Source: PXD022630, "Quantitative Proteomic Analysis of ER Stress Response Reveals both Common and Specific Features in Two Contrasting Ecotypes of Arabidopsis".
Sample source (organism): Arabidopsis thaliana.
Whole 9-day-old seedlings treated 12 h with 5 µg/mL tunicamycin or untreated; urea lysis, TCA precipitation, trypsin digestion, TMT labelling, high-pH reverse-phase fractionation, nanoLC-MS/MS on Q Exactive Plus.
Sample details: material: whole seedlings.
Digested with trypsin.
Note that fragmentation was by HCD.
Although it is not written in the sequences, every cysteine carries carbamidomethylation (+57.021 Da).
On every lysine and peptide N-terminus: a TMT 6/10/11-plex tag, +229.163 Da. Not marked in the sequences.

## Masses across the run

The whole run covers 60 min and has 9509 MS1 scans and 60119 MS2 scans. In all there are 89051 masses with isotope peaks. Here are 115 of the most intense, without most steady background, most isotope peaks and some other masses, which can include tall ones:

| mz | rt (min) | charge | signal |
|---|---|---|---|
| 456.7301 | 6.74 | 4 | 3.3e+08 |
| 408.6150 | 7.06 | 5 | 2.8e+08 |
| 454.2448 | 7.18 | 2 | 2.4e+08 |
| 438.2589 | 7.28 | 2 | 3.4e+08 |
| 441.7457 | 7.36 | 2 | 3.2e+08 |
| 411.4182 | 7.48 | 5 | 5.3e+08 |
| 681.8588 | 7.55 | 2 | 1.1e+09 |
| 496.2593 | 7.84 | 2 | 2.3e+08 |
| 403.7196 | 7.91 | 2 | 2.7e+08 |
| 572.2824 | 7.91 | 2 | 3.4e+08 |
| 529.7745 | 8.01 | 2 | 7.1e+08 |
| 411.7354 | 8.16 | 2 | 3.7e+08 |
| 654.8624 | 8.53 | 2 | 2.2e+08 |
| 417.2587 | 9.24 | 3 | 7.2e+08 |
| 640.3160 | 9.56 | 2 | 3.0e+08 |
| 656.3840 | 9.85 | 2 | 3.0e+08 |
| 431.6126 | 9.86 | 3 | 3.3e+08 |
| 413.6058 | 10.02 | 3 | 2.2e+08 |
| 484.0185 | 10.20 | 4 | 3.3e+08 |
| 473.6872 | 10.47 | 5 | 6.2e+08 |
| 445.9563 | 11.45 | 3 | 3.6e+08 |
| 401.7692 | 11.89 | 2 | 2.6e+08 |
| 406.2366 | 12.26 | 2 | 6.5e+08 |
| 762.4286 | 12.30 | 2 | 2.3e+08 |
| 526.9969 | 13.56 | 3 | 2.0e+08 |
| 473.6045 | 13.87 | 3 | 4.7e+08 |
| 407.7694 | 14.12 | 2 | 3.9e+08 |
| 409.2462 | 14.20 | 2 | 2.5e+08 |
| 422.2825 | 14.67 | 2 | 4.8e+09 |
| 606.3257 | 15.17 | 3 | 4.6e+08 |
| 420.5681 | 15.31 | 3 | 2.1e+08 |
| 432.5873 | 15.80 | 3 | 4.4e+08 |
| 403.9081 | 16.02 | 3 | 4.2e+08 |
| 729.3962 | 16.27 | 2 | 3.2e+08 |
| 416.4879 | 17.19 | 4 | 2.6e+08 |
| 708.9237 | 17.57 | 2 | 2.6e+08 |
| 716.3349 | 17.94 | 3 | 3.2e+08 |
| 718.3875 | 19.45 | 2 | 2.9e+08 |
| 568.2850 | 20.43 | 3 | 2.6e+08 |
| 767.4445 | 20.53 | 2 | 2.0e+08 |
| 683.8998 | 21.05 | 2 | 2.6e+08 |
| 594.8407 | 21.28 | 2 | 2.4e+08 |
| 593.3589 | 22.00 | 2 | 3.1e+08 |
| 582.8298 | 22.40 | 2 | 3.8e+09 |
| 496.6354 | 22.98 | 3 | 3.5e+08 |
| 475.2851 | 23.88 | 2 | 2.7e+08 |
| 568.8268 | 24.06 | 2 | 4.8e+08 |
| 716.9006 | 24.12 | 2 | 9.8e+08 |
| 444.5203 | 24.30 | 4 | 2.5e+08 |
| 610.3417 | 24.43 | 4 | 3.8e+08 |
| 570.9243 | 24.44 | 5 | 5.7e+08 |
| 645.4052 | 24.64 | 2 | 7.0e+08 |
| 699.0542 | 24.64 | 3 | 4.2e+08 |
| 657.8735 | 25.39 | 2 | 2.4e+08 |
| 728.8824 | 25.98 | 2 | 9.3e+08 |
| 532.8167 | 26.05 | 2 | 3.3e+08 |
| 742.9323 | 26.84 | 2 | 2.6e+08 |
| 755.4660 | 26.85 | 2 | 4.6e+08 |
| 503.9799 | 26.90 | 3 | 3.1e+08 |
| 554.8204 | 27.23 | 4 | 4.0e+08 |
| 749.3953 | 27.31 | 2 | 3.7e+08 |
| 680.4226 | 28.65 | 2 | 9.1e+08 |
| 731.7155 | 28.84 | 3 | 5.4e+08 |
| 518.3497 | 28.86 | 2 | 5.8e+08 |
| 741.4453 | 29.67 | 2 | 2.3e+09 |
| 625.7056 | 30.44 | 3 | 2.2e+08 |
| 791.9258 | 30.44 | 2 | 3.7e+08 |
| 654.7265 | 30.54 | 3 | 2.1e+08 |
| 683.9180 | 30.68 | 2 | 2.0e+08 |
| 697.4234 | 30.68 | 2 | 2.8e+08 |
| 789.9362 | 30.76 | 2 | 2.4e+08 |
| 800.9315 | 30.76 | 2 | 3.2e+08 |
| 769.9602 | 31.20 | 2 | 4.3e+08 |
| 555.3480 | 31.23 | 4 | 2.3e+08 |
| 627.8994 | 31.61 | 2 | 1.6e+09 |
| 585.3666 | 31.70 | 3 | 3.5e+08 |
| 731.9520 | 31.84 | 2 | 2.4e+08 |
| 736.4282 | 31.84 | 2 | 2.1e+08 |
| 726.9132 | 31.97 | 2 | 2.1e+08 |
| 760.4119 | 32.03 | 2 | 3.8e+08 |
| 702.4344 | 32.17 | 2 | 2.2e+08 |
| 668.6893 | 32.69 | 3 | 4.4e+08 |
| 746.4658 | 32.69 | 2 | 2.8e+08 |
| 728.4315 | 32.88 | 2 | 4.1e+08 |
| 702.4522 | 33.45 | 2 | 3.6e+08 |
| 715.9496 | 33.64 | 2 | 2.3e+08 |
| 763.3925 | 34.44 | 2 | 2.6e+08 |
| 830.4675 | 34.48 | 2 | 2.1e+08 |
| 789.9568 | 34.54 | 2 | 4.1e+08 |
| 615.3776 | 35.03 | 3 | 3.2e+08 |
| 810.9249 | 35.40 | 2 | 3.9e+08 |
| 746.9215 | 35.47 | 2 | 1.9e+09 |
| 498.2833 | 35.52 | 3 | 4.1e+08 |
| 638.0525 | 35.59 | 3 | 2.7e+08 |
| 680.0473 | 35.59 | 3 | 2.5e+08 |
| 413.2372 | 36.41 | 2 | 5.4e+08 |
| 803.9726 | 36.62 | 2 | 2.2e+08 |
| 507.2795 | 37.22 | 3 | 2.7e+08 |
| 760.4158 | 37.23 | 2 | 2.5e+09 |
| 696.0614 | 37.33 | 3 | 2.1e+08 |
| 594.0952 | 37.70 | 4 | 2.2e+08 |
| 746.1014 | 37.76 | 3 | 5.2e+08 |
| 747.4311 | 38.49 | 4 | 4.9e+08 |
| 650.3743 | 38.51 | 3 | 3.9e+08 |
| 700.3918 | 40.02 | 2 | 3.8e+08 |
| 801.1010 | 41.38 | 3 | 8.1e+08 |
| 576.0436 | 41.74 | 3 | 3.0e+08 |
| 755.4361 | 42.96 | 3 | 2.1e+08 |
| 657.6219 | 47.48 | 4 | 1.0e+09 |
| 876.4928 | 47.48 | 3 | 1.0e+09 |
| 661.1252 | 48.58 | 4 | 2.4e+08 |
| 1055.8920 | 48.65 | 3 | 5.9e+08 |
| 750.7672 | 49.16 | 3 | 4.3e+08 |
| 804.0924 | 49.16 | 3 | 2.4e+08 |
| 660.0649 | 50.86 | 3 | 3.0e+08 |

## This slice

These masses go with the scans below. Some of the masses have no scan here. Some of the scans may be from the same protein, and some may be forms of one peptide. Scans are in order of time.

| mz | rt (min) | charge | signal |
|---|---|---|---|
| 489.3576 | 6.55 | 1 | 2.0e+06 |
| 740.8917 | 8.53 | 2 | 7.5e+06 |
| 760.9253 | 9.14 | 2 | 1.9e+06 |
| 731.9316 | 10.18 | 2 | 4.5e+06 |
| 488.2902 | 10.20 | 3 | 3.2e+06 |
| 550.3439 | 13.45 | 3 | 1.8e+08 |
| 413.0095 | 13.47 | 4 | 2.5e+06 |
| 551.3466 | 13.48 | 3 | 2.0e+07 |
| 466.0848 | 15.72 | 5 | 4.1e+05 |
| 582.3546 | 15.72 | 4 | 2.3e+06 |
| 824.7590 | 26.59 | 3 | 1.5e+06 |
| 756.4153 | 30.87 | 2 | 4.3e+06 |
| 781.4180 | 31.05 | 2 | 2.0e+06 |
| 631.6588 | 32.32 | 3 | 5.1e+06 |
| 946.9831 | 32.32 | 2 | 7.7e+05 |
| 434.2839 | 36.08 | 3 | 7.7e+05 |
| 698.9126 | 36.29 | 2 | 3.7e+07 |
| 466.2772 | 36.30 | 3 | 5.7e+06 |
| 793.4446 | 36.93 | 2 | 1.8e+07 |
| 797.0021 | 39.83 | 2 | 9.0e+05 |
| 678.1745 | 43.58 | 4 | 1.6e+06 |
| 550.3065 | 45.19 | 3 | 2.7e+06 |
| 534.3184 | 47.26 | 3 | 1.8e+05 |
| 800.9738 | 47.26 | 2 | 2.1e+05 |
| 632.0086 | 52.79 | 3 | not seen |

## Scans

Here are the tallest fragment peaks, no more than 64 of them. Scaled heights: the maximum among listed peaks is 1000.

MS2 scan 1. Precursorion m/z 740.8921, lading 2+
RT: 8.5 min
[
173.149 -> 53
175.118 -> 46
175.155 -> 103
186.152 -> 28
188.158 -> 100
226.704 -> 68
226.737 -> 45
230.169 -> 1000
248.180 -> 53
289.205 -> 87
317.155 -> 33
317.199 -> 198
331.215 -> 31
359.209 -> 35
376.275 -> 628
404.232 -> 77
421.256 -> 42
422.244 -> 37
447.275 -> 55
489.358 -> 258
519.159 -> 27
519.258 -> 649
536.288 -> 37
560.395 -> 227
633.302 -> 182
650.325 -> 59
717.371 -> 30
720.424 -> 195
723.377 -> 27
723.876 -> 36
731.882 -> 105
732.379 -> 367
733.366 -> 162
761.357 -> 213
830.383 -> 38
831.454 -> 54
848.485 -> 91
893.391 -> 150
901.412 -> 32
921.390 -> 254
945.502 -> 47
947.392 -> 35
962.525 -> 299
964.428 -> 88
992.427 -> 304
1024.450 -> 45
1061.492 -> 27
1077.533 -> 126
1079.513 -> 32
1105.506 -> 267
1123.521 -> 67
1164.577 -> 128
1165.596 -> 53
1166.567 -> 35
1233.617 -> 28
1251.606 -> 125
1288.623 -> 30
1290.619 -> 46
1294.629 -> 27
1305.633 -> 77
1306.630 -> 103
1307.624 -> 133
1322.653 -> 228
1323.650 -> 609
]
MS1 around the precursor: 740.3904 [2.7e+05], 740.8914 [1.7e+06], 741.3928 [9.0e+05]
Suggested sequence: SSDNQCAIK
How sure: 0.99
Could also be: n/a
Peak labels:
376.28  y1
489.36  y2
560.40  y3
720.42  y4
848.49  y5
962.53  y6
1164.58  y8
317.20  b1
404.23  b2
519.26  b3
633.30  b4
761.36  b5
921.39  b6
992.43  b7
1105.51  b8
831.45  y5-NH3
945.50  y6-NH3
289.21  a1
733.37  a5
893.39  a6
964.43  a7
731.88  prec-H2O++
732.38  prec-NH3++
230.17  whole tag
1165.60  y8 iso1

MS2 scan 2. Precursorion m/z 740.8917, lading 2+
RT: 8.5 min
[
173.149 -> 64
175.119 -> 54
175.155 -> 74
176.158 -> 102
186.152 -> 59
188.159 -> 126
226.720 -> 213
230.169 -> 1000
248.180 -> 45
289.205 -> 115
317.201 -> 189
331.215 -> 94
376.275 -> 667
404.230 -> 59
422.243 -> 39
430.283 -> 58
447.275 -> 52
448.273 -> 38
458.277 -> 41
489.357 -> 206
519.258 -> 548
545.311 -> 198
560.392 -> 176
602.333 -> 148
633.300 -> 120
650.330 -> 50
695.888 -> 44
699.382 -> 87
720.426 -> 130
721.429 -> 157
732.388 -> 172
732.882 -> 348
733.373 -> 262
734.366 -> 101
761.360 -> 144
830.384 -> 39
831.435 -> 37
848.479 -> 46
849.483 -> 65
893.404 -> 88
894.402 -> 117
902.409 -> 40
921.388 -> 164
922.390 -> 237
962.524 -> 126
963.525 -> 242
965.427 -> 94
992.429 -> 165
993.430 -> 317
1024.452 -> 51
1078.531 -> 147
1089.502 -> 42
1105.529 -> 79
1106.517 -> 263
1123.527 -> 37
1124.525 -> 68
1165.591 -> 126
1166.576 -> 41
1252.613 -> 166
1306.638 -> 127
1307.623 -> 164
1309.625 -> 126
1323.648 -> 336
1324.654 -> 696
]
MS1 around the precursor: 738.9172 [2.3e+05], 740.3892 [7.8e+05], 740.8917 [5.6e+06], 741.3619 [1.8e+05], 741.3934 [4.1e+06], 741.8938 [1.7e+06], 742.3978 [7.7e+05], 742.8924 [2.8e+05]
Same precursor as scan 1 and at about the same time. The peaks in common include that scan's b6, b7, y1, y2, y3, y4, y5 and y6.
Suggested sequence: SSDNQCAIK
How sure: 0.99
Could also be: n/a
Peak labels:
376.28  y1
489.36  y2
560.39  y3
720.43  y4
848.48  y5
962.52  y6
317.20  b1
404.23  b2
519.26  b3
633.30  b4
761.36  b5
921.39  b6
992.43  b7
289.21  a1
733.37  a5
893.40  a6
732.39  prec-NH3++
230.17  whole tag
734.37  a5 iso1

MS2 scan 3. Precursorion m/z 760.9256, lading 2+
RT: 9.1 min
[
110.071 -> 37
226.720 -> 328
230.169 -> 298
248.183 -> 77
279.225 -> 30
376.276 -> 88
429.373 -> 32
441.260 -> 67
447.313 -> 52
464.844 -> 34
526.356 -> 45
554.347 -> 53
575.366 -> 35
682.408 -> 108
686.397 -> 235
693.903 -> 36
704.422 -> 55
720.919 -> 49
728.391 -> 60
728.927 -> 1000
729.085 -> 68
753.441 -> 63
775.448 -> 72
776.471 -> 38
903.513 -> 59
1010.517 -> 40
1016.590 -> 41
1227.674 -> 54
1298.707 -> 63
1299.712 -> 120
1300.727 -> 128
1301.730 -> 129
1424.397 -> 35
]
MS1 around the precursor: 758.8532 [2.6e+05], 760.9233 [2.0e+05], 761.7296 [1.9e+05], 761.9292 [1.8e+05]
Suggested sequence: M(+15.99)QLQAEQAK
How sure: 0.99
Could also be: n/a
Peak labels:
376.28  y1
447.31  y2
575.37  y3
704.42  y4
775.45  y5
903.51  y6
1016.59  y7
686.40  y4-H2O
441.26  b2-CH4SO
554.35  b3-CH4SO
682.41  b4-CH4SO
728.39  b4-H2O
753.44  b5-CH4SO
728.93  prec-CH4SO++
230.17  whole tag

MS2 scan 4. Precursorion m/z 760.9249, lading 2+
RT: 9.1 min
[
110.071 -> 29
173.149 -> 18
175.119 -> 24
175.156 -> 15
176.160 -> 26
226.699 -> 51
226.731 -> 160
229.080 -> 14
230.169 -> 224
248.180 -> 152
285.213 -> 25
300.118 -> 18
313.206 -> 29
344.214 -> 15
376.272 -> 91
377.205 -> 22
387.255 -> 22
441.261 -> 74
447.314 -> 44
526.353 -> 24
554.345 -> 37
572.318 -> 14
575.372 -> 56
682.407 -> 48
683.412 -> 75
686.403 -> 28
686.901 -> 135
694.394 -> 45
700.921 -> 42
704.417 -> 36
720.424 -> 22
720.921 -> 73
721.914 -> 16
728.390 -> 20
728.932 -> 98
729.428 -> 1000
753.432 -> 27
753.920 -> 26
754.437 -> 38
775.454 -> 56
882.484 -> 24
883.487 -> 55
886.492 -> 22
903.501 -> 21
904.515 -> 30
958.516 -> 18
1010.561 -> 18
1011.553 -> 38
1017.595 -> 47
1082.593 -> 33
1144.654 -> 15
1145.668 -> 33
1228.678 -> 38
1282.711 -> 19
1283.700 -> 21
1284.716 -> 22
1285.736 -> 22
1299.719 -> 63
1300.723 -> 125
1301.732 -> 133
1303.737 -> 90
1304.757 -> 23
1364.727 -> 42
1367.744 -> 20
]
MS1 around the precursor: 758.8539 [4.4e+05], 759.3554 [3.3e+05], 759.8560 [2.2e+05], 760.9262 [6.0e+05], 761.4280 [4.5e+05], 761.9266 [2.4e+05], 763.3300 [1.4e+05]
Same precursor as scan 3 and at about the same time. Shared peaks include that scan's y1, y2, y3, y4, y5 and y6.
Suggested sequence: M(+15.99)QLQAEQAK
How sure: 0.90
Could also be: n/a
Peak labels:
376.27  y1
447.31  y2
575.37  y3
704.42  y4
775.45  y5
903.50  y6
1144.65  y8
377.21  b1
686.40  y4-H2O
886.49  y6-NH3
441.26  b2-CH4SO
554.35  b3-CH4SO
682.41  b4-CH4SO
728.39  b4-H2O
882.48  b6-CH4SO
1010.56  b7-CH4SO
728.93  prec-CH4SO++
230.17  whole tag

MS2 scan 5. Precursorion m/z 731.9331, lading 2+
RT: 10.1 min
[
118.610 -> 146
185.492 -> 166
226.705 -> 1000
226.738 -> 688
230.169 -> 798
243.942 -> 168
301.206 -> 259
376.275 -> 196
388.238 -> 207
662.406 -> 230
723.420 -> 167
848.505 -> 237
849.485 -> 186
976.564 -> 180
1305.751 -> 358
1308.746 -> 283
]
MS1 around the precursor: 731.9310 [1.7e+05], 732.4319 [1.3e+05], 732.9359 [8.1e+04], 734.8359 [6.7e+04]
Suggested sequence: ASVQSVSAQK
How sure: 0.99
Could also be: n/a
Peak labels:
376.28  y1
662.41  y4
848.51  y6
976.56  y7
301.21  b1
388.24  b2
723.42  prec-NH3++
230.17  whole tag

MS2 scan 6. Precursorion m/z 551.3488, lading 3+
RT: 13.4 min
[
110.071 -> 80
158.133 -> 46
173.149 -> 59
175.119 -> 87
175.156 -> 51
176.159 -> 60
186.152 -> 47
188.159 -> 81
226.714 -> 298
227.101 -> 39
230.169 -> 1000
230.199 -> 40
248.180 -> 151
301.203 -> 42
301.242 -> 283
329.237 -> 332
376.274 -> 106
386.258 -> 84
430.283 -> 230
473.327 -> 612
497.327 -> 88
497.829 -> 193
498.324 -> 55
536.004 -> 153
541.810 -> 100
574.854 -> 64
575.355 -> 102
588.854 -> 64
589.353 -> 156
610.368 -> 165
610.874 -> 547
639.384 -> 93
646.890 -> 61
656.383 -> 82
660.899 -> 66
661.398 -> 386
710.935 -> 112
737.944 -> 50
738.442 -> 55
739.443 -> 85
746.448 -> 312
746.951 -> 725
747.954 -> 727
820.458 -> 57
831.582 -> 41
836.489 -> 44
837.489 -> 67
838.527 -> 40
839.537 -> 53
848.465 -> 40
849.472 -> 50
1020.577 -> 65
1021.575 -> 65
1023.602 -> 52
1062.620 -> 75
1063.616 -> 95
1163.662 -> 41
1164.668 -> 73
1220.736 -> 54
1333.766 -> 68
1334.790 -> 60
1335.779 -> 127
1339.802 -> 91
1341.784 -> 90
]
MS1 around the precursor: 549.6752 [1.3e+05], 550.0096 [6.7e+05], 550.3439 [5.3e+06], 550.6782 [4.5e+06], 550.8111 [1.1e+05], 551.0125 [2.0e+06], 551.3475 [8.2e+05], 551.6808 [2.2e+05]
Suggested sequence: VTPEYKPK with an M+3 precursor
How sure: 0.99
Could also be: n/a
Peak labels:
376.27  y1
473.33  y2
497.33  y4++
610.37  y6++
660.90  y7++
329.24  b1
430.28  b2
656.38  b4
588.85  b6++
301.24  a1
230.17  whole tag
497.83  y4++ iso1
498.32  y4++ iso2
589.35  b6++ iso1
610.87  y6++ iso1
661.40  y7++ iso1

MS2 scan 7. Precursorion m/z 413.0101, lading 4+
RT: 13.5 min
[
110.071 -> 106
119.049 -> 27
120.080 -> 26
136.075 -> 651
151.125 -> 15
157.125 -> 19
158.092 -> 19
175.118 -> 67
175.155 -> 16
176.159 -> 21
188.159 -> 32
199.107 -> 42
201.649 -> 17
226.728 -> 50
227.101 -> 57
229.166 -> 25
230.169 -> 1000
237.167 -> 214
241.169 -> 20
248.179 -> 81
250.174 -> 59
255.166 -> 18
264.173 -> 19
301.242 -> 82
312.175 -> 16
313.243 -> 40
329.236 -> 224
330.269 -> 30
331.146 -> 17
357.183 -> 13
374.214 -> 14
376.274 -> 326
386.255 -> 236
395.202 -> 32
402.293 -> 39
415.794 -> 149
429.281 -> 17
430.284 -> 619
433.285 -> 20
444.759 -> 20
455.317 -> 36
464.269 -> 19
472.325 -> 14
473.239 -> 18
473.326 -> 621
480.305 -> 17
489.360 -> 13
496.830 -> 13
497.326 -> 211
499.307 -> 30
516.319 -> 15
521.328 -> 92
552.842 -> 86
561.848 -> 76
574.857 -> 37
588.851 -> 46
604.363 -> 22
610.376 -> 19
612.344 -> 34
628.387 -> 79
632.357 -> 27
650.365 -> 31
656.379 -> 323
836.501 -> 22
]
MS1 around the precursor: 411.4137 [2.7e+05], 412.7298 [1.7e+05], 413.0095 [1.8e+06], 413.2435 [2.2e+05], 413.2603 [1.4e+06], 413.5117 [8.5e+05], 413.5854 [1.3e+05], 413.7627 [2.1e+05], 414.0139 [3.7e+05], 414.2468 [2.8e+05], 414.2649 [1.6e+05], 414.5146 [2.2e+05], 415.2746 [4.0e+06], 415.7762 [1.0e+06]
Suggested sequence: VTPEYKPK
How sure: 0.99
Could also be: n/a
Peak labels:
376.27  y1
473.33  y2
237.17  y2++
415.79  y3++
497.33  y4++
561.85  y5++
610.38  y6++
329.24  b1
430.28  b2
656.38  b4
588.85  b6++
455.32  y2-H2O
552.84  y5-H2O++
301.24  a1
402.29  a2
628.39  a4
199.11  int(TP)
227.10  int(PE)
521.33  int(YK)
632.36  int(EYK-H2O)
650.37  int(EYK)
136.08  Y immonium
230.17  whole tag

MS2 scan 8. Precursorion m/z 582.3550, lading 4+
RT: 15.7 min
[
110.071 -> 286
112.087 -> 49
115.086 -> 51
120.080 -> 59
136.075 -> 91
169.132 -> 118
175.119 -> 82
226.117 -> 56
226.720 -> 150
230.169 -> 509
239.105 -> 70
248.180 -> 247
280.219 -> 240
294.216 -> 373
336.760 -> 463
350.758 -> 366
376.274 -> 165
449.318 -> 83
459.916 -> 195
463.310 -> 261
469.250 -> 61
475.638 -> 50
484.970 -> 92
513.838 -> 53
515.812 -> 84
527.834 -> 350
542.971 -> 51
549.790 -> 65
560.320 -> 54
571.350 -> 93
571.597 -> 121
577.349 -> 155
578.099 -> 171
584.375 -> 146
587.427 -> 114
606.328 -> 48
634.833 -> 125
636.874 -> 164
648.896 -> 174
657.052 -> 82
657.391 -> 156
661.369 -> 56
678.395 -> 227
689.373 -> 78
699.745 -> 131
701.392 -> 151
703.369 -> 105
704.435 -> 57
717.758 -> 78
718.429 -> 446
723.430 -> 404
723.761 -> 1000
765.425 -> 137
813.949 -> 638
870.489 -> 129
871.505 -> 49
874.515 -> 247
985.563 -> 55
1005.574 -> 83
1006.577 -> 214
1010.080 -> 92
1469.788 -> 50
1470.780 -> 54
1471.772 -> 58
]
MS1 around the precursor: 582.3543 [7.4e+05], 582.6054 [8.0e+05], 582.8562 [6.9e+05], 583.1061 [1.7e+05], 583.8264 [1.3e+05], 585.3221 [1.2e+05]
Suggested sequence: KLPQEIERPVTNSK
How sure: 0.99
Could also be: n/a
Peak labels:
376.27  y1
463.31  y2
577.35  y3
678.40  y4
874.52  y6
515.81  y7++
636.87  y9++
701.39  y10++
765.43  y11++
813.95  y12++
542.97  y12+++
870.49  y13++
587.43  b1
294.22  b1++
350.76  b2++
527.83  b5++
584.38  b6++
648.90  b7++
484.97  b8+++
560.32  y3-NH3
661.37  y4-NH3
718.43  b8-NH3++
578.10  prec-NH3++++
226.12  int(PQ)
112.09  R-NH3 immonium
230.17  whole tag

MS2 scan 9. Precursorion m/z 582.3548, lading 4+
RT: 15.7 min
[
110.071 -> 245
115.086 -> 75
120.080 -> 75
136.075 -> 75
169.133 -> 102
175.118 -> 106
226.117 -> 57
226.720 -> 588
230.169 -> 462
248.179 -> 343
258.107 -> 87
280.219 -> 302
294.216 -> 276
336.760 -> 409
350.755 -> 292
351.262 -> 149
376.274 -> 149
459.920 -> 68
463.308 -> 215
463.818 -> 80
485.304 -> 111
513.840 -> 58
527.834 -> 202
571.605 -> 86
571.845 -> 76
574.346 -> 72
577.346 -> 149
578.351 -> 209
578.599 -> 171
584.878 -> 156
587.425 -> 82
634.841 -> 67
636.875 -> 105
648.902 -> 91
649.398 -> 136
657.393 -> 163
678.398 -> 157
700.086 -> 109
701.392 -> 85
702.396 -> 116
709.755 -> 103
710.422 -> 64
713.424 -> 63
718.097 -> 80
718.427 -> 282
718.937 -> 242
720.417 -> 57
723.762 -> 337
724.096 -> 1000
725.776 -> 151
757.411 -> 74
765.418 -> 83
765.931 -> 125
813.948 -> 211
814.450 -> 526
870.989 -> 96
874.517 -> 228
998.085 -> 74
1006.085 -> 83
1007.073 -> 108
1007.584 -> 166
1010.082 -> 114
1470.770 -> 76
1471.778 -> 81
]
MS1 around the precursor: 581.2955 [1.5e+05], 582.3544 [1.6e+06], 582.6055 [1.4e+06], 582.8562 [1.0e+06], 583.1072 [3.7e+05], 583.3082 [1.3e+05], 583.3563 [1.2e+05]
Same precursor as scan 8 and at about the same time. Recurring here: that scan's y2, y3, y4, y6, y9++, y10++, y11++ and y12++.
Suggested sequence: KLPQEIERPVTNSK
How sure: 0.99
Could also be: n/a
Peak labels:
376.27  y1
463.31  y2
577.35  y3
678.40  y4
874.52  y6
636.88  y9++
701.39  y10++
765.42  y11++
813.95  y12++
587.43  b1
294.22  b1++
350.76  b2++
527.83  b5++
648.90  b7++
718.43  b8-NH3++
230.17  whole tag
351.26  b2++ iso1
649.40  b7++ iso1
718.94  b8-NH3++ iso1
765.93  y11++ iso1

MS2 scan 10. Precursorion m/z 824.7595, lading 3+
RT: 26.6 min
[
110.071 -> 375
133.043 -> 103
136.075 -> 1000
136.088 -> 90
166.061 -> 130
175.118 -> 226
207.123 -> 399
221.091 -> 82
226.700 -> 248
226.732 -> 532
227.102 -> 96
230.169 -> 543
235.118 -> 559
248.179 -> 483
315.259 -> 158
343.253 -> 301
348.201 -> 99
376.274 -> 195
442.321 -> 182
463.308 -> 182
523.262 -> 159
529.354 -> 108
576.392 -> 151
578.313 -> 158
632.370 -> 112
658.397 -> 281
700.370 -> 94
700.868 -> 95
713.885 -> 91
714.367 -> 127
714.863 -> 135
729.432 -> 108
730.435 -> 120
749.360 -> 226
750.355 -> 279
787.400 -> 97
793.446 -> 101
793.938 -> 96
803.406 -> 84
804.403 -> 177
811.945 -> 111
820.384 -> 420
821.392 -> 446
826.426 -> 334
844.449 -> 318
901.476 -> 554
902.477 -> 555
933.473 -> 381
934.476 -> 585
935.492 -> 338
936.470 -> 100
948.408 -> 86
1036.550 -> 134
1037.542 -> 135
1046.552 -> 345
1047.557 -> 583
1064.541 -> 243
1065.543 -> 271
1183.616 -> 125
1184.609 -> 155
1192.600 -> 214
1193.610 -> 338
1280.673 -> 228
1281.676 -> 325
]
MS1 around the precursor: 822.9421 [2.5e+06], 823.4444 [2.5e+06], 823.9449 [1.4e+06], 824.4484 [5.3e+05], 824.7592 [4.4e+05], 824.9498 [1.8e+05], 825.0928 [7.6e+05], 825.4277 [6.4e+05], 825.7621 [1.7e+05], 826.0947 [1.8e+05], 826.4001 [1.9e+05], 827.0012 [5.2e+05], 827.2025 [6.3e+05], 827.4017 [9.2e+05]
Suggested sequence: IVSEADGYQPHLIAPEQGYR
How sure: 0.99
Could also be: n/a
Peak labels:
175.12  y1
523.26  y4
749.36  y6
820.38  y7
933.47  y8
1046.55  y9
1183.62  y10
1280.67  y11
343.25  b1
442.32  b2
529.35  b3
658.40  b4
729.43  b5
844.45  b6
901.48  b7
1064.54  b8
1192.60  b9
902.48  b15-NH3++
315.26  a1
1036.55  a8
207.12  int(PH-CO)
221.09  int(GY)
227.10  int(PE)
235.12  int(PH)
348.20  int(PHL)
110.07  H immonium
136.08  Y immonium
230.17  whole tag
1037.54  a8 iso1
1065.54  b8 iso1
1184.61  y10 iso1
1281.68  y11 iso1

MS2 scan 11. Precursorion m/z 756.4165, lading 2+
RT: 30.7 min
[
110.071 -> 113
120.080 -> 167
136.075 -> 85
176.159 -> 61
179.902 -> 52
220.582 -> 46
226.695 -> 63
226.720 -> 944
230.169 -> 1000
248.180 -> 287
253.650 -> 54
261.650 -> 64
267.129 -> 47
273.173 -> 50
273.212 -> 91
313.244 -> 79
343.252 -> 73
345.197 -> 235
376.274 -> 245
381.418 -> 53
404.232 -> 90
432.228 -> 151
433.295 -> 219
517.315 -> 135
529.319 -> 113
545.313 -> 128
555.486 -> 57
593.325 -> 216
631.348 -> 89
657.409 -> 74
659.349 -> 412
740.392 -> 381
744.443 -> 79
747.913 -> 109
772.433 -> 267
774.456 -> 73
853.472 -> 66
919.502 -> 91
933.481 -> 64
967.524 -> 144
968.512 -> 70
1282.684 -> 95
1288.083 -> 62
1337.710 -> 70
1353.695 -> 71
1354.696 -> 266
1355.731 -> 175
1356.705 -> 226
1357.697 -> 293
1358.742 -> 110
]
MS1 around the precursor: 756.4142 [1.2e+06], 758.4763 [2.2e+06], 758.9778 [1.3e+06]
Suggested sequence: DSLNLFCGK
How sure: 0.99
Could also be: n/a
Peak labels:
376.27  y1
433.30  y2
593.33  y3
740.39  y4
853.47  y5
967.52  y6
345.20  b1
432.23  b2
545.31  b3
659.35  b4
772.43  b5
919.50  b6
404.23  a2
517.32  a3
631.35  a4
744.44  a5
747.91  prec-NH3++
120.08  F immonium
230.17  whole tag
968.51  y6 iso1

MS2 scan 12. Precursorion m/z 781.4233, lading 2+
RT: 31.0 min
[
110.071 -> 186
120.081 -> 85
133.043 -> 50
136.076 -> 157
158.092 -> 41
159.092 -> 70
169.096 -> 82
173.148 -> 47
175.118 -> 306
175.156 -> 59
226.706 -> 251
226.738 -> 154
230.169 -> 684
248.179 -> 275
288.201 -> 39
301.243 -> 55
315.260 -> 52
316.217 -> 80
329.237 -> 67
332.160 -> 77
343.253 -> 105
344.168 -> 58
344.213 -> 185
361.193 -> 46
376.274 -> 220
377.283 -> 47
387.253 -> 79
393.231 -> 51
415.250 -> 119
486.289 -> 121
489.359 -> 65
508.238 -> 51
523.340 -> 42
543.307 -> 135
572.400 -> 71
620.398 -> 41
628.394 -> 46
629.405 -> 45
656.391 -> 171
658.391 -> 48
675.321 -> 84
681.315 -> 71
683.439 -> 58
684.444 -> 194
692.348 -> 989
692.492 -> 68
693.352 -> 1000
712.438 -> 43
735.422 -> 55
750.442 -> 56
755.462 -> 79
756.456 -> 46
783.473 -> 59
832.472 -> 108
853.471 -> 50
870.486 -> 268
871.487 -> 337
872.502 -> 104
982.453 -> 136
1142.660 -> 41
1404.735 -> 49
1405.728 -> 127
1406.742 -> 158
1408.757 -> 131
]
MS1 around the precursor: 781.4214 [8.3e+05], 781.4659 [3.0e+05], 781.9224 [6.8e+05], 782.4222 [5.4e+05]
Suggested sequence: NAAGLVDPAYWR
How sure: 0.90
Could also be: n/a
Peak labels:
175.12  y1
361.19  y2
692.35  y5
344.21  b1
415.25  b2
486.29  b3
543.31  b4
656.39  b5
755.46  b6
870.49  b7
158.09  y1-NH3
344.17  y2-NH3
675.32  y5-NH3
316.22  a1
387.25  a2
628.39  a5
332.16  int(PAY)
136.08  Y immonium
159.09  W immonium
230.17  whole tag
756.46  b6 iso1

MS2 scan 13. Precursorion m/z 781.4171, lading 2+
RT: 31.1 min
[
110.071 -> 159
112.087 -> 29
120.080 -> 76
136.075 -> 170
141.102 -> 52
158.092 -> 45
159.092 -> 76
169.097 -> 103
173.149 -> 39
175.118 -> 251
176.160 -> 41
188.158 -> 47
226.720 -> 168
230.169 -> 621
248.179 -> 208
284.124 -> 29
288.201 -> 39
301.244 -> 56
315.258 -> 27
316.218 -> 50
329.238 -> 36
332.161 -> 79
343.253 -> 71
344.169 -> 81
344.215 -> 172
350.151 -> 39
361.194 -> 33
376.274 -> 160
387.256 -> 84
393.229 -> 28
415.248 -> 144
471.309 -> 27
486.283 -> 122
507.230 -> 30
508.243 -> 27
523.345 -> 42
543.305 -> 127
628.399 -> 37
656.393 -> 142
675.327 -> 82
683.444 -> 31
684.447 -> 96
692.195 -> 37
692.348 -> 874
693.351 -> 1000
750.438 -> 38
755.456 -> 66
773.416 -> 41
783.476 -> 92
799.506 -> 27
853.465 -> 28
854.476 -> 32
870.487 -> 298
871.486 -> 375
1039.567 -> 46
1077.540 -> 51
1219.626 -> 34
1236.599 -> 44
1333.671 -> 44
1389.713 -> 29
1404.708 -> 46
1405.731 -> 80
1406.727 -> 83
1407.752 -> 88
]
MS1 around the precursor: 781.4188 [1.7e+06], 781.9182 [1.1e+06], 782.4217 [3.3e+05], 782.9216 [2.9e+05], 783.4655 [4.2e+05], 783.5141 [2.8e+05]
The same precursor as scan 12 and at about the same time. The peaks in common include that scan's b3, b4, b5, b6, b7, y1, y2 and y5.
Suggested sequence: NAAGLVDPAYWR
How sure: 0.99
Could also be: n/a
Peak labels:
175.12  y1
361.19  y2
692.35  y5
344.22  b1
415.25  b2
486.28  b3
543.31  b4
656.39  b5
755.46  b6
870.49  b7
158.09  y1-NH3
344.17  y2-NH3
507.23  y3-NH3
675.33  y5-NH3
853.47  b7-NH3
316.22  a1
387.26  a2
628.40  a5
284.12  int(DPA)
332.16  int(PAY)
112.09  R-NH3 immonium
136.08  Y immonium
159.09  W immonium
230.17  whole tag

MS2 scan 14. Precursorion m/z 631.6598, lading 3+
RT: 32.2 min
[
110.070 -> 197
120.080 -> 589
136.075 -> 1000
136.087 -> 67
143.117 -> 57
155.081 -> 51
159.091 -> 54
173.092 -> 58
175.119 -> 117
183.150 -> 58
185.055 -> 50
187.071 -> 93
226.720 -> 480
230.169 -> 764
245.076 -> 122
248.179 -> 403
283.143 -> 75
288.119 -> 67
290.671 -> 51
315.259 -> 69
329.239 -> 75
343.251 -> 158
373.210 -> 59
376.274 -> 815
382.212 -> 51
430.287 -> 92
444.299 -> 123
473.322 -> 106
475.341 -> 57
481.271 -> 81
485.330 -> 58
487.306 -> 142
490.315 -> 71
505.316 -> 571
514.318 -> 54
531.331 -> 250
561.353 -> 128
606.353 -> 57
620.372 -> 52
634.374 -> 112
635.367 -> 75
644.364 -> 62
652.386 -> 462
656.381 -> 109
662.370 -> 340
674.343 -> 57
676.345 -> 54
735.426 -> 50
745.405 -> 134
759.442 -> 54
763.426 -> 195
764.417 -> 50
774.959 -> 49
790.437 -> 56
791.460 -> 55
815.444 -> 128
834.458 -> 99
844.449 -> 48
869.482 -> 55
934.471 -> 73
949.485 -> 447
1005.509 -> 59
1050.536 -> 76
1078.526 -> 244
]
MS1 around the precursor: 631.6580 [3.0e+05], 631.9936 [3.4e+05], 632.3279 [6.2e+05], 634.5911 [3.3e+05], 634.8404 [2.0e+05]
Suggested sequence: LSTMTADEYFEK
How sure: 0.99
Could also be: n/a
Peak labels:
376.27  y1
505.32  y2
652.39  y3
815.44  y4
343.25  b1
430.29  b2
531.33  b3
662.37  b4
763.43  b5
834.46  b6
949.49  b7
1078.53  b8
487.31  y2-H2O
634.37  y3-H2O
635.37  y3-NH3
644.36  b4-H2O
745.41  b5-H2O
315.26  a1
735.43  a5
1050.54  a8
155.08  int(TA-H2O)
173.09  int(TA)
187.07  int(AD)
245.08  int(DE)
288.12  int(TAD)
120.08  F immonium
136.08  Y immonium
230.17  whole tag
764.42  b5 iso1

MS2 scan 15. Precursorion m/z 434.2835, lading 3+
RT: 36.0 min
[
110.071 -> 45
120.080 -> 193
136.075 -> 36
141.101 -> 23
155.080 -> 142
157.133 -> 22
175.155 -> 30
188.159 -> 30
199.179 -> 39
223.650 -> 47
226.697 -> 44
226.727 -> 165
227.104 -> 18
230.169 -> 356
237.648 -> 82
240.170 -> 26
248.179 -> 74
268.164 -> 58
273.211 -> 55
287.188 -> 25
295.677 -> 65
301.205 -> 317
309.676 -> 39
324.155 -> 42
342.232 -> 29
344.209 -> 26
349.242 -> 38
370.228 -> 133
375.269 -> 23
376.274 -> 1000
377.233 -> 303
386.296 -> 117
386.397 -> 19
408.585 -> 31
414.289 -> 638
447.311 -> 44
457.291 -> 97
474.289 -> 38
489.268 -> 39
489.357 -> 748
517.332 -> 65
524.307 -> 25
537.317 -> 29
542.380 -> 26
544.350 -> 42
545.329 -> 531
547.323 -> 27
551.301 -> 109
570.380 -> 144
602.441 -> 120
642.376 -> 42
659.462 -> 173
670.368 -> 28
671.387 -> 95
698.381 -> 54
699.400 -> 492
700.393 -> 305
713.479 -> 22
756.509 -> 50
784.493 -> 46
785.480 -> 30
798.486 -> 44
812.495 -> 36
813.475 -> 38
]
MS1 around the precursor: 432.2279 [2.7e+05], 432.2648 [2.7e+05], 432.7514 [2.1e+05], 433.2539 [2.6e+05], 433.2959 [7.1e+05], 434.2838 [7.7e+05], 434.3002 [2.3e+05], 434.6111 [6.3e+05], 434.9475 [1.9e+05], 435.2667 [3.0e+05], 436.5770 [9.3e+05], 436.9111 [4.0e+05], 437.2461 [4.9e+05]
Suggested sequence: ALMPGLLK
How sure: 0.99
Could also be: n/a
Peak labels:
376.27  y1
489.36  y2
602.44  y3
659.46  y4
756.51  y5
301.21  b1
414.29  b2
545.33  b3
642.38  b4
699.40  b5
273.21  a1
386.30  a2
517.33  a3
155.08  int(PG)
268.16  int(PGL)
230.17  whole tag
700.39  b5 iso1

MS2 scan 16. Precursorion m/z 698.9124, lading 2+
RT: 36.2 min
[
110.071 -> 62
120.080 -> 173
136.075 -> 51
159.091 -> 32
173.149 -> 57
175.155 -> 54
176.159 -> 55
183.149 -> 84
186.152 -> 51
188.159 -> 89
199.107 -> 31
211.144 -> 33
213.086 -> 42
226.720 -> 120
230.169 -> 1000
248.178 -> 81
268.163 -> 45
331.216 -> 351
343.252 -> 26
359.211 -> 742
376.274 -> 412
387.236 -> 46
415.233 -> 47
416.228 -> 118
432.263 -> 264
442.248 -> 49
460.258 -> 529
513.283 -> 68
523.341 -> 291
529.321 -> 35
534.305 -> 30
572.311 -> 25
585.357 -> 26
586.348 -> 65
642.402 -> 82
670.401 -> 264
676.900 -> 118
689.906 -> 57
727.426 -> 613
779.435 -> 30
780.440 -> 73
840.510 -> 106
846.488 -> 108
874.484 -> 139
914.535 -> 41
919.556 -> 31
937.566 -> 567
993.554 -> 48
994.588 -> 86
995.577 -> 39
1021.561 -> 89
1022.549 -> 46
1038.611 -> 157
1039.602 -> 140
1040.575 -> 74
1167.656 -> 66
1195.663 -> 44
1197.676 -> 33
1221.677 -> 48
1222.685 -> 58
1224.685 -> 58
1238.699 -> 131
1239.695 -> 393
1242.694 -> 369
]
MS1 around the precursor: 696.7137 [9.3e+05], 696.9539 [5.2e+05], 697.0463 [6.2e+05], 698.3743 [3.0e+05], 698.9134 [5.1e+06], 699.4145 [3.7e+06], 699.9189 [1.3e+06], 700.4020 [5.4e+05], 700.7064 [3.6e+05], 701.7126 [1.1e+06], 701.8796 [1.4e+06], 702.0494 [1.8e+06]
Suggested sequence: ETPLGFFK
How sure: 0.99
Could also be: n/a
Peak labels:
376.27  y1
523.34  y2
840.51  y5
937.57  y6
1038.61  y7
359.21  b1
460.26  b2
874.48  b6
442.25  b2-H2O
331.22  a1
432.26  a2
529.32  a3
846.49  a6
689.91  prec-H2O++
183.15  int(PL-CO)
199.11  int(TP)
211.14  int(PL)
268.16  int(PLG)
415.23  int(PLGF)
120.08  F immonium
230.17  whole tag
1039.60  y7 iso1

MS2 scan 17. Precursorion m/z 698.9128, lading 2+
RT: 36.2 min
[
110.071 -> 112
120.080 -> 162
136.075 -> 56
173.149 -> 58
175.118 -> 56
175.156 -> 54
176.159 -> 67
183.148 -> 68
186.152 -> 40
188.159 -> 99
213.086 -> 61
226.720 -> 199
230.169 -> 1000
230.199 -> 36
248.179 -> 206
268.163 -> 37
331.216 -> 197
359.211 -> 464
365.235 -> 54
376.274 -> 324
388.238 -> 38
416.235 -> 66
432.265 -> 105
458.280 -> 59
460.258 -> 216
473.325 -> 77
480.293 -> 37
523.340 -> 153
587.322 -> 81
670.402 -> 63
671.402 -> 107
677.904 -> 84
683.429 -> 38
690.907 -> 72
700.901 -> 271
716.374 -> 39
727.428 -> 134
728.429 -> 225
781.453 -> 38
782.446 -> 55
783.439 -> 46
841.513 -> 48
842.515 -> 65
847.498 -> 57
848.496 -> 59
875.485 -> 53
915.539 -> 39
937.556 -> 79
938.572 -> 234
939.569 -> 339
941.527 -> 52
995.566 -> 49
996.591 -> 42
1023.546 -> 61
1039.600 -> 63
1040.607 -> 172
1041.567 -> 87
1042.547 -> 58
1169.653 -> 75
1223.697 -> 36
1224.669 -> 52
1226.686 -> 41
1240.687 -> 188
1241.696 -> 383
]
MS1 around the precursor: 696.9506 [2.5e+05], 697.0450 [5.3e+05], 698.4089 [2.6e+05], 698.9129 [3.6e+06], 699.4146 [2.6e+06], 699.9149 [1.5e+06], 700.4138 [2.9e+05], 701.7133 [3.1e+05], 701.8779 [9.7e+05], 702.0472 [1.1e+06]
The same precursor as scan 16 and at about the same time. The peaks in common include that scan's b1, b2, y1, y2 and y6.
Suggested sequence: ETPLGFFK
How sure: 0.99
Could also be: n/a
Peak labels:
376.27  y1
523.34  y2
937.56  y6
359.21  b1
460.26  b2
331.22  a1
432.27  a2
268.16  int(PLG)
120.08  F immonium
230.17  whole tag

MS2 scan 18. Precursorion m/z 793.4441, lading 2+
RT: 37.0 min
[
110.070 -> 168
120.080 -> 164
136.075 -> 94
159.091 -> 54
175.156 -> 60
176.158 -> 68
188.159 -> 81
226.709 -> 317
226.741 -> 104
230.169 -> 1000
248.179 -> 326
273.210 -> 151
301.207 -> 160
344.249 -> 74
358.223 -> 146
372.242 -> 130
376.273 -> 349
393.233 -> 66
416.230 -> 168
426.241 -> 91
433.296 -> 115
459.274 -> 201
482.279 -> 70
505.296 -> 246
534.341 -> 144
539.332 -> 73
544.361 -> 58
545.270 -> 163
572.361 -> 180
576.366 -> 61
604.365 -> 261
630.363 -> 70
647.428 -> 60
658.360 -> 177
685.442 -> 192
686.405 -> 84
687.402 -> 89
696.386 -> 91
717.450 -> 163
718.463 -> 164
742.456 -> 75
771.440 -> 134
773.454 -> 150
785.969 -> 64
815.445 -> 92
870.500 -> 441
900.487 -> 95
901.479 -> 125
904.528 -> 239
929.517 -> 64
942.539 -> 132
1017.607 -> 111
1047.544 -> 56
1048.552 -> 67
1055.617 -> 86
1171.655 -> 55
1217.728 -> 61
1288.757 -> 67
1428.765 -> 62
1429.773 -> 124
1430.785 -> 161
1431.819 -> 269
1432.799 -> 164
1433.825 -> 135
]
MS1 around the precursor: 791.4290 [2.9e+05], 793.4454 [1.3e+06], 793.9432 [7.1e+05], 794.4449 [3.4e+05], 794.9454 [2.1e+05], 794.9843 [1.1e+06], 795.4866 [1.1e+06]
Suggested sequence: ADELIEFYK
How sure: 0.99
Could also be: n/a
Peak labels:
376.27  y1
539.33  y2
686.41  y3
815.45  y4
301.21  b1
416.23  b2
545.27  b3
658.36  b4
771.44  b5
900.49  b6
1047.54  b7
273.21  a1
630.36  a4
120.08  F immonium
136.08  Y immonium
230.17  whole tag
1048.55  b7 iso1

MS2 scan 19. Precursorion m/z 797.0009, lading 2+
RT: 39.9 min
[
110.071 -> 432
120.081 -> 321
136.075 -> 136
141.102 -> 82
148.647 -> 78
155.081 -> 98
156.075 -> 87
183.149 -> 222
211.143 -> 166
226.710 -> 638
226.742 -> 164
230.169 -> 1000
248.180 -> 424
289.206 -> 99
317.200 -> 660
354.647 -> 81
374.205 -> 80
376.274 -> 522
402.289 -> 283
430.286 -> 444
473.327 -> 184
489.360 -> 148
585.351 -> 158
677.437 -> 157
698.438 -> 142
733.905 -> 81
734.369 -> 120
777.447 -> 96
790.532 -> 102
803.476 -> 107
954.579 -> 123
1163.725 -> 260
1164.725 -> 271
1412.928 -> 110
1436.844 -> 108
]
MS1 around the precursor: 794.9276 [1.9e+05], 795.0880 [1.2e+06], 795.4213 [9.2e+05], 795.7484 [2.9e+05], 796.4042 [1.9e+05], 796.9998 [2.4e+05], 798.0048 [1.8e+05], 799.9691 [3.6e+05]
Suggested sequence: SIPIYISTLK
How sure: 0.95
Could also be: n/a
Peak labels:
376.27  y1
489.36  y2
677.44  y4
790.53  y5
1163.73  y8
317.20  b1
430.29  b2
803.48  b5
289.21  a1
402.29  a2
374.21  int(PIY)
136.08  Y immonium
230.17  whole tag
1164.73  y8 iso1

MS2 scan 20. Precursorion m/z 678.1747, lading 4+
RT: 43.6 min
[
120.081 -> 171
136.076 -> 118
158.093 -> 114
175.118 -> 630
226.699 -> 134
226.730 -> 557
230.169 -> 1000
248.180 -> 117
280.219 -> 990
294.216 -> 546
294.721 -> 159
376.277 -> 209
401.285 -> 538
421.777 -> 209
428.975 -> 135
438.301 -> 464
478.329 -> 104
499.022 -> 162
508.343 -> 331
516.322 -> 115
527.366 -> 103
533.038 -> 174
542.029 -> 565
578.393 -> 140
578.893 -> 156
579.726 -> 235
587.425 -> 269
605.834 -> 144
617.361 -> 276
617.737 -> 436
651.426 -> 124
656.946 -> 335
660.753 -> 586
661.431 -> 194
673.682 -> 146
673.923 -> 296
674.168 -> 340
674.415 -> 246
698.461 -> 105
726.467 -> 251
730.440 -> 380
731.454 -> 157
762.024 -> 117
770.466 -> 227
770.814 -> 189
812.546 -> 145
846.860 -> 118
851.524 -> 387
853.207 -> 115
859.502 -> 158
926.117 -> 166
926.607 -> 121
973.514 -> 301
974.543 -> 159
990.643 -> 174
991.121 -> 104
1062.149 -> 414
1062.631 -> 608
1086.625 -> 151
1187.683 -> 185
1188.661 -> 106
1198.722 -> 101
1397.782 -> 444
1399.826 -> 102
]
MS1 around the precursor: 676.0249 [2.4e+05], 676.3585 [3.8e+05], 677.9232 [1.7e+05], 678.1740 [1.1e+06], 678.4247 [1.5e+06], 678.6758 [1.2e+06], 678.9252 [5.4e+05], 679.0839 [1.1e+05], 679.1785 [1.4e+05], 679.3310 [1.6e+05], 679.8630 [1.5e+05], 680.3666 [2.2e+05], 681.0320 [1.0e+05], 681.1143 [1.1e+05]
Suggested sequence: KPASIKPLTLNELTDLLR
How sure: 0.99
Could also be: n/a
Peak labels:
175.12  y1
401.29  y3
516.32  y4
617.36  y5
730.44  y6
859.50  y7
973.51  y8
1086.63  y9
1187.68  y10
1397.78  y12
1062.15  y17++
587.43  b1
294.22  b1++
421.78  b4++
478.33  b5++
656.95  b6++
438.30  b6+++
762.02  b8++
508.34  b8+++
812.55  b9++
542.03  b9+++
579.73  b10+++
926.12  b11++
617.74  b11+++
990.64  b12++
660.75  b12+++
698.46  b13+++
770.47  b15+++
158.09  y1-NH3
673.68  prec-H2O++++
673.92  prec-NH3++++
726.47  int(PASIK)
230.17  whole tag
294.72  b1++ iso1
674.17  prec-NH3++++ iso1
674.42  prec-NH3++++ iso2
731.45  y6 iso1
926.61  b11++ iso1

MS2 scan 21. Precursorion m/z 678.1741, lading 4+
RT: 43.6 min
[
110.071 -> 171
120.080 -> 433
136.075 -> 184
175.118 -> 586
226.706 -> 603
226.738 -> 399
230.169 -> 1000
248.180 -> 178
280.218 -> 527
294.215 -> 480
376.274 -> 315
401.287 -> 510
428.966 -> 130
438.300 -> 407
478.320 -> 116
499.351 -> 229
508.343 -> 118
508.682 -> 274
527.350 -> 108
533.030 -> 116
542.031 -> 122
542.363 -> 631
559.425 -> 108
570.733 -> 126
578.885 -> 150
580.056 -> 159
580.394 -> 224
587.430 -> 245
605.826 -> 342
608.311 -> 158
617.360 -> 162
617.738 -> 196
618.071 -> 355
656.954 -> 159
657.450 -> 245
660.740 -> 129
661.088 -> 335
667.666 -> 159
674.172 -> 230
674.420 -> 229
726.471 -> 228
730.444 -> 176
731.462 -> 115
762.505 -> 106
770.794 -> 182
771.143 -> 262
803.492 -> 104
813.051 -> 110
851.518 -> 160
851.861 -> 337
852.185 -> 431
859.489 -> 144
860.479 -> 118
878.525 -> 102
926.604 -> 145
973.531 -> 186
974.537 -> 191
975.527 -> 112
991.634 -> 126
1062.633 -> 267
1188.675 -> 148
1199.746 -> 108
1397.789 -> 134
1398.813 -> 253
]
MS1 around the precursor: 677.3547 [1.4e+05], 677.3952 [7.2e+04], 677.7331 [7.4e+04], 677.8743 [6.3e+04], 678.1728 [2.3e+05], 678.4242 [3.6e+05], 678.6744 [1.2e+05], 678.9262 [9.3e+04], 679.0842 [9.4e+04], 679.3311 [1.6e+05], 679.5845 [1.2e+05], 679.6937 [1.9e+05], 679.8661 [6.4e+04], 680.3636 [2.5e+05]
Same precursor as scan 20 and at about the same time. Shared peaks include scan 20's b12+++, y1, y3, y5, y6, y7, y8 and y12.
Suggested sequence: KPASIKPLTLNELTDLLR
How sure: 0.99
Could also be: n/a
Peak labels:
175.12  y1
401.29  y3
617.36  y5
730.44  y6
859.49  y7
973.53  y8
1397.79  y12
587.43  b1
294.22  b1++
478.32  b5++
656.95  b6++
438.30  b6+++
508.34  b8+++
542.03  b9+++
617.74  b11+++
660.74  b12+++
559.43  a1
726.47  int(PASIK)
230.17  whole tag
618.07  b11+++ iso1
657.45  b6++ iso1
860.48  y7 iso1
974.54  y8 iso1
975.53  y8 iso2

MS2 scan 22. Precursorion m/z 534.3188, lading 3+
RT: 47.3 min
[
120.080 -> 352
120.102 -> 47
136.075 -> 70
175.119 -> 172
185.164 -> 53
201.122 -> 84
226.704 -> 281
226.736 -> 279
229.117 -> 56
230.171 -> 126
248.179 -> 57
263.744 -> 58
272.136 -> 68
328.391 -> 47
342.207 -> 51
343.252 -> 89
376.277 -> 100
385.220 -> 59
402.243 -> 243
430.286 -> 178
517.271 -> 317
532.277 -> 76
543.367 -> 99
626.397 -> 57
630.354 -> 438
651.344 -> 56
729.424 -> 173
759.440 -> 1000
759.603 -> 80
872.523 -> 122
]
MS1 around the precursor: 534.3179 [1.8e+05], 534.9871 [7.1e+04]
Suggested sequence: LSLTDIVIDINR
How sure: 0.99
Could also be: n/a
Peak labels:
175.12  y1
402.24  y3
517.27  y4
630.35  y5
729.42  y6
343.25  b1
430.29  b2
543.37  b3
759.44  b5
872.52  b6
272.14  y2-NH3
385.22  y3-NH3
626.40  b4-H2O
201.12  int(SL)
229.12  int(DI)
230.17  whole tag

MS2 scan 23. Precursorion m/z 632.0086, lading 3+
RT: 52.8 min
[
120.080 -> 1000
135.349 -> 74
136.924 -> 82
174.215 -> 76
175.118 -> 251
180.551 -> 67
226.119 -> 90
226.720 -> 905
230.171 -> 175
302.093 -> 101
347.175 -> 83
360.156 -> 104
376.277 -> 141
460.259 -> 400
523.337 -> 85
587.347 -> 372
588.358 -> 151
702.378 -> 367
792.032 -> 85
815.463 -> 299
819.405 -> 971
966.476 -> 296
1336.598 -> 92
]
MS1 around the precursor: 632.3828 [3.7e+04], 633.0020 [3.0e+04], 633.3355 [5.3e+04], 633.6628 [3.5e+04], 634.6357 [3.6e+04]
Suggested sequence: TEPFDFLIDGELIR
How sure: 0.98
Could also be: n/a
Peak labels:
175.12  y1
587.35  y5
702.38  y6
815.46  y7
460.26  b2
819.41  b5
966.48  b6
302.09  int(DGE)
360.16  int(PFD)
120.08  F immonium
230.17  whole tag
588.36  y5 iso1

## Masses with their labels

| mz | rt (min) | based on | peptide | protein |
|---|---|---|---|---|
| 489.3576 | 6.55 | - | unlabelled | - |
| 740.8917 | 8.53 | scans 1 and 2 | SSDNQCAIK | At1g72550 |
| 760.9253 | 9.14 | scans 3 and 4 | M(+15.99)QLQAEQAK | At1g72550 |
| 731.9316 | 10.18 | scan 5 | ASVQSVSAQK | WDR12 |
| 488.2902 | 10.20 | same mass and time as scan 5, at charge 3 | ASVQSVSAQK | WDR12 |
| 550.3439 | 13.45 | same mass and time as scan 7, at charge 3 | VTPEYKPK | At3g52300 |
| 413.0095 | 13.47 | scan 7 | VTPEYKPK | At3g52300 |
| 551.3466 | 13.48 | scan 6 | VTPEYKPK with an M+3 precursor | At3g52300 |
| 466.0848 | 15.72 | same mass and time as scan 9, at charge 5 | KLPQEIERPVTNSK | DRP1E |
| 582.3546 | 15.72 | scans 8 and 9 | KLPQEIERPVTNSK | DRP1E |
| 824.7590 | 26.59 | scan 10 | IVSEADGYQPHLIAPEQGYR | DRP1E |
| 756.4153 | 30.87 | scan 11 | DSLNLFCGK | WDR12 |
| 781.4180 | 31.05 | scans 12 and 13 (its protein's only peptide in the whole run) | NAAGLVDPAYWR | GPI inositol-deacylase (A0A5S9Y515) (rests on one peptide) |
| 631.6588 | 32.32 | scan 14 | LSTMTADEYFEK | At3g52300 |
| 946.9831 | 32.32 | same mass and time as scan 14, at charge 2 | LSTMTADEYFEK | At3g52300 |
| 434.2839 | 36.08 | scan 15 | ALMPGLLK | At1g72550 |
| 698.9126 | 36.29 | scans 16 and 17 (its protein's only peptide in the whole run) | ETPLGFFK | Ureidoglycolate hydrolase (A0A654EZ82) (rests on one peptide) |
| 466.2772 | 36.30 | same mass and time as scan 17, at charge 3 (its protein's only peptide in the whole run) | ETPLGFFK | Ureidoglycolate hydrolase (A0A654EZ82) (rests on one peptide) |
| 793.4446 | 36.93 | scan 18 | ADELIEFYK | At1g72550 |
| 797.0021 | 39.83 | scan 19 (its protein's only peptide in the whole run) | SIPIYISTLK | GNAT3 (rests on one peptide) |
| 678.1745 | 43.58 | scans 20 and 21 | KPASIKPLTLNELTDLLR | At1g72550 |
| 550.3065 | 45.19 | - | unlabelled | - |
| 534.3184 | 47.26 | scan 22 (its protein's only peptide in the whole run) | LSLTDIVIDINR | RPL14A (or a close relative) (rests on one peptide) |
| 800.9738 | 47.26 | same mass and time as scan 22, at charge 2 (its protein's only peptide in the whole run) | LSLTDIVIDINR | RPL14A (or a close relative) (rests on one peptide) |
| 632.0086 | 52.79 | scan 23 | TEPFDFLIDGELIR | WDR12 |

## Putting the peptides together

- Scans 1, 2, 3, 4, 15, 18, 20 and 21: 5 peptides of Phenylalanine--tRNA ligase beta subunit, cytoplasmic (At1g72550, Q9SGE9). These scans cover residues 195-203, 335-352, 385-402 and 453-460 of its 598 residues.
- Scans 5, 11 and 23: 3 peptides of Ribosome biogenesis protein WDR12 homolog (WDR12, Q9LF27). These scans cover residues 59-72, 206-215 and 305-313 of its 433 residues.
- Scans 6, 7 and 14: 2 peptides of ATP synthase subunit d, mitochondrial (At3g52300, Q9FT52). These scans cover residues 95-102 and 138-149 of its 168 residues.
- Scans 8, 9 and 10: 2 peptides of Phragmoplastin DRP1E (DRP1E, Q9FNX5). These scans cover residues 395-414 and 500-513 of its 624 residues.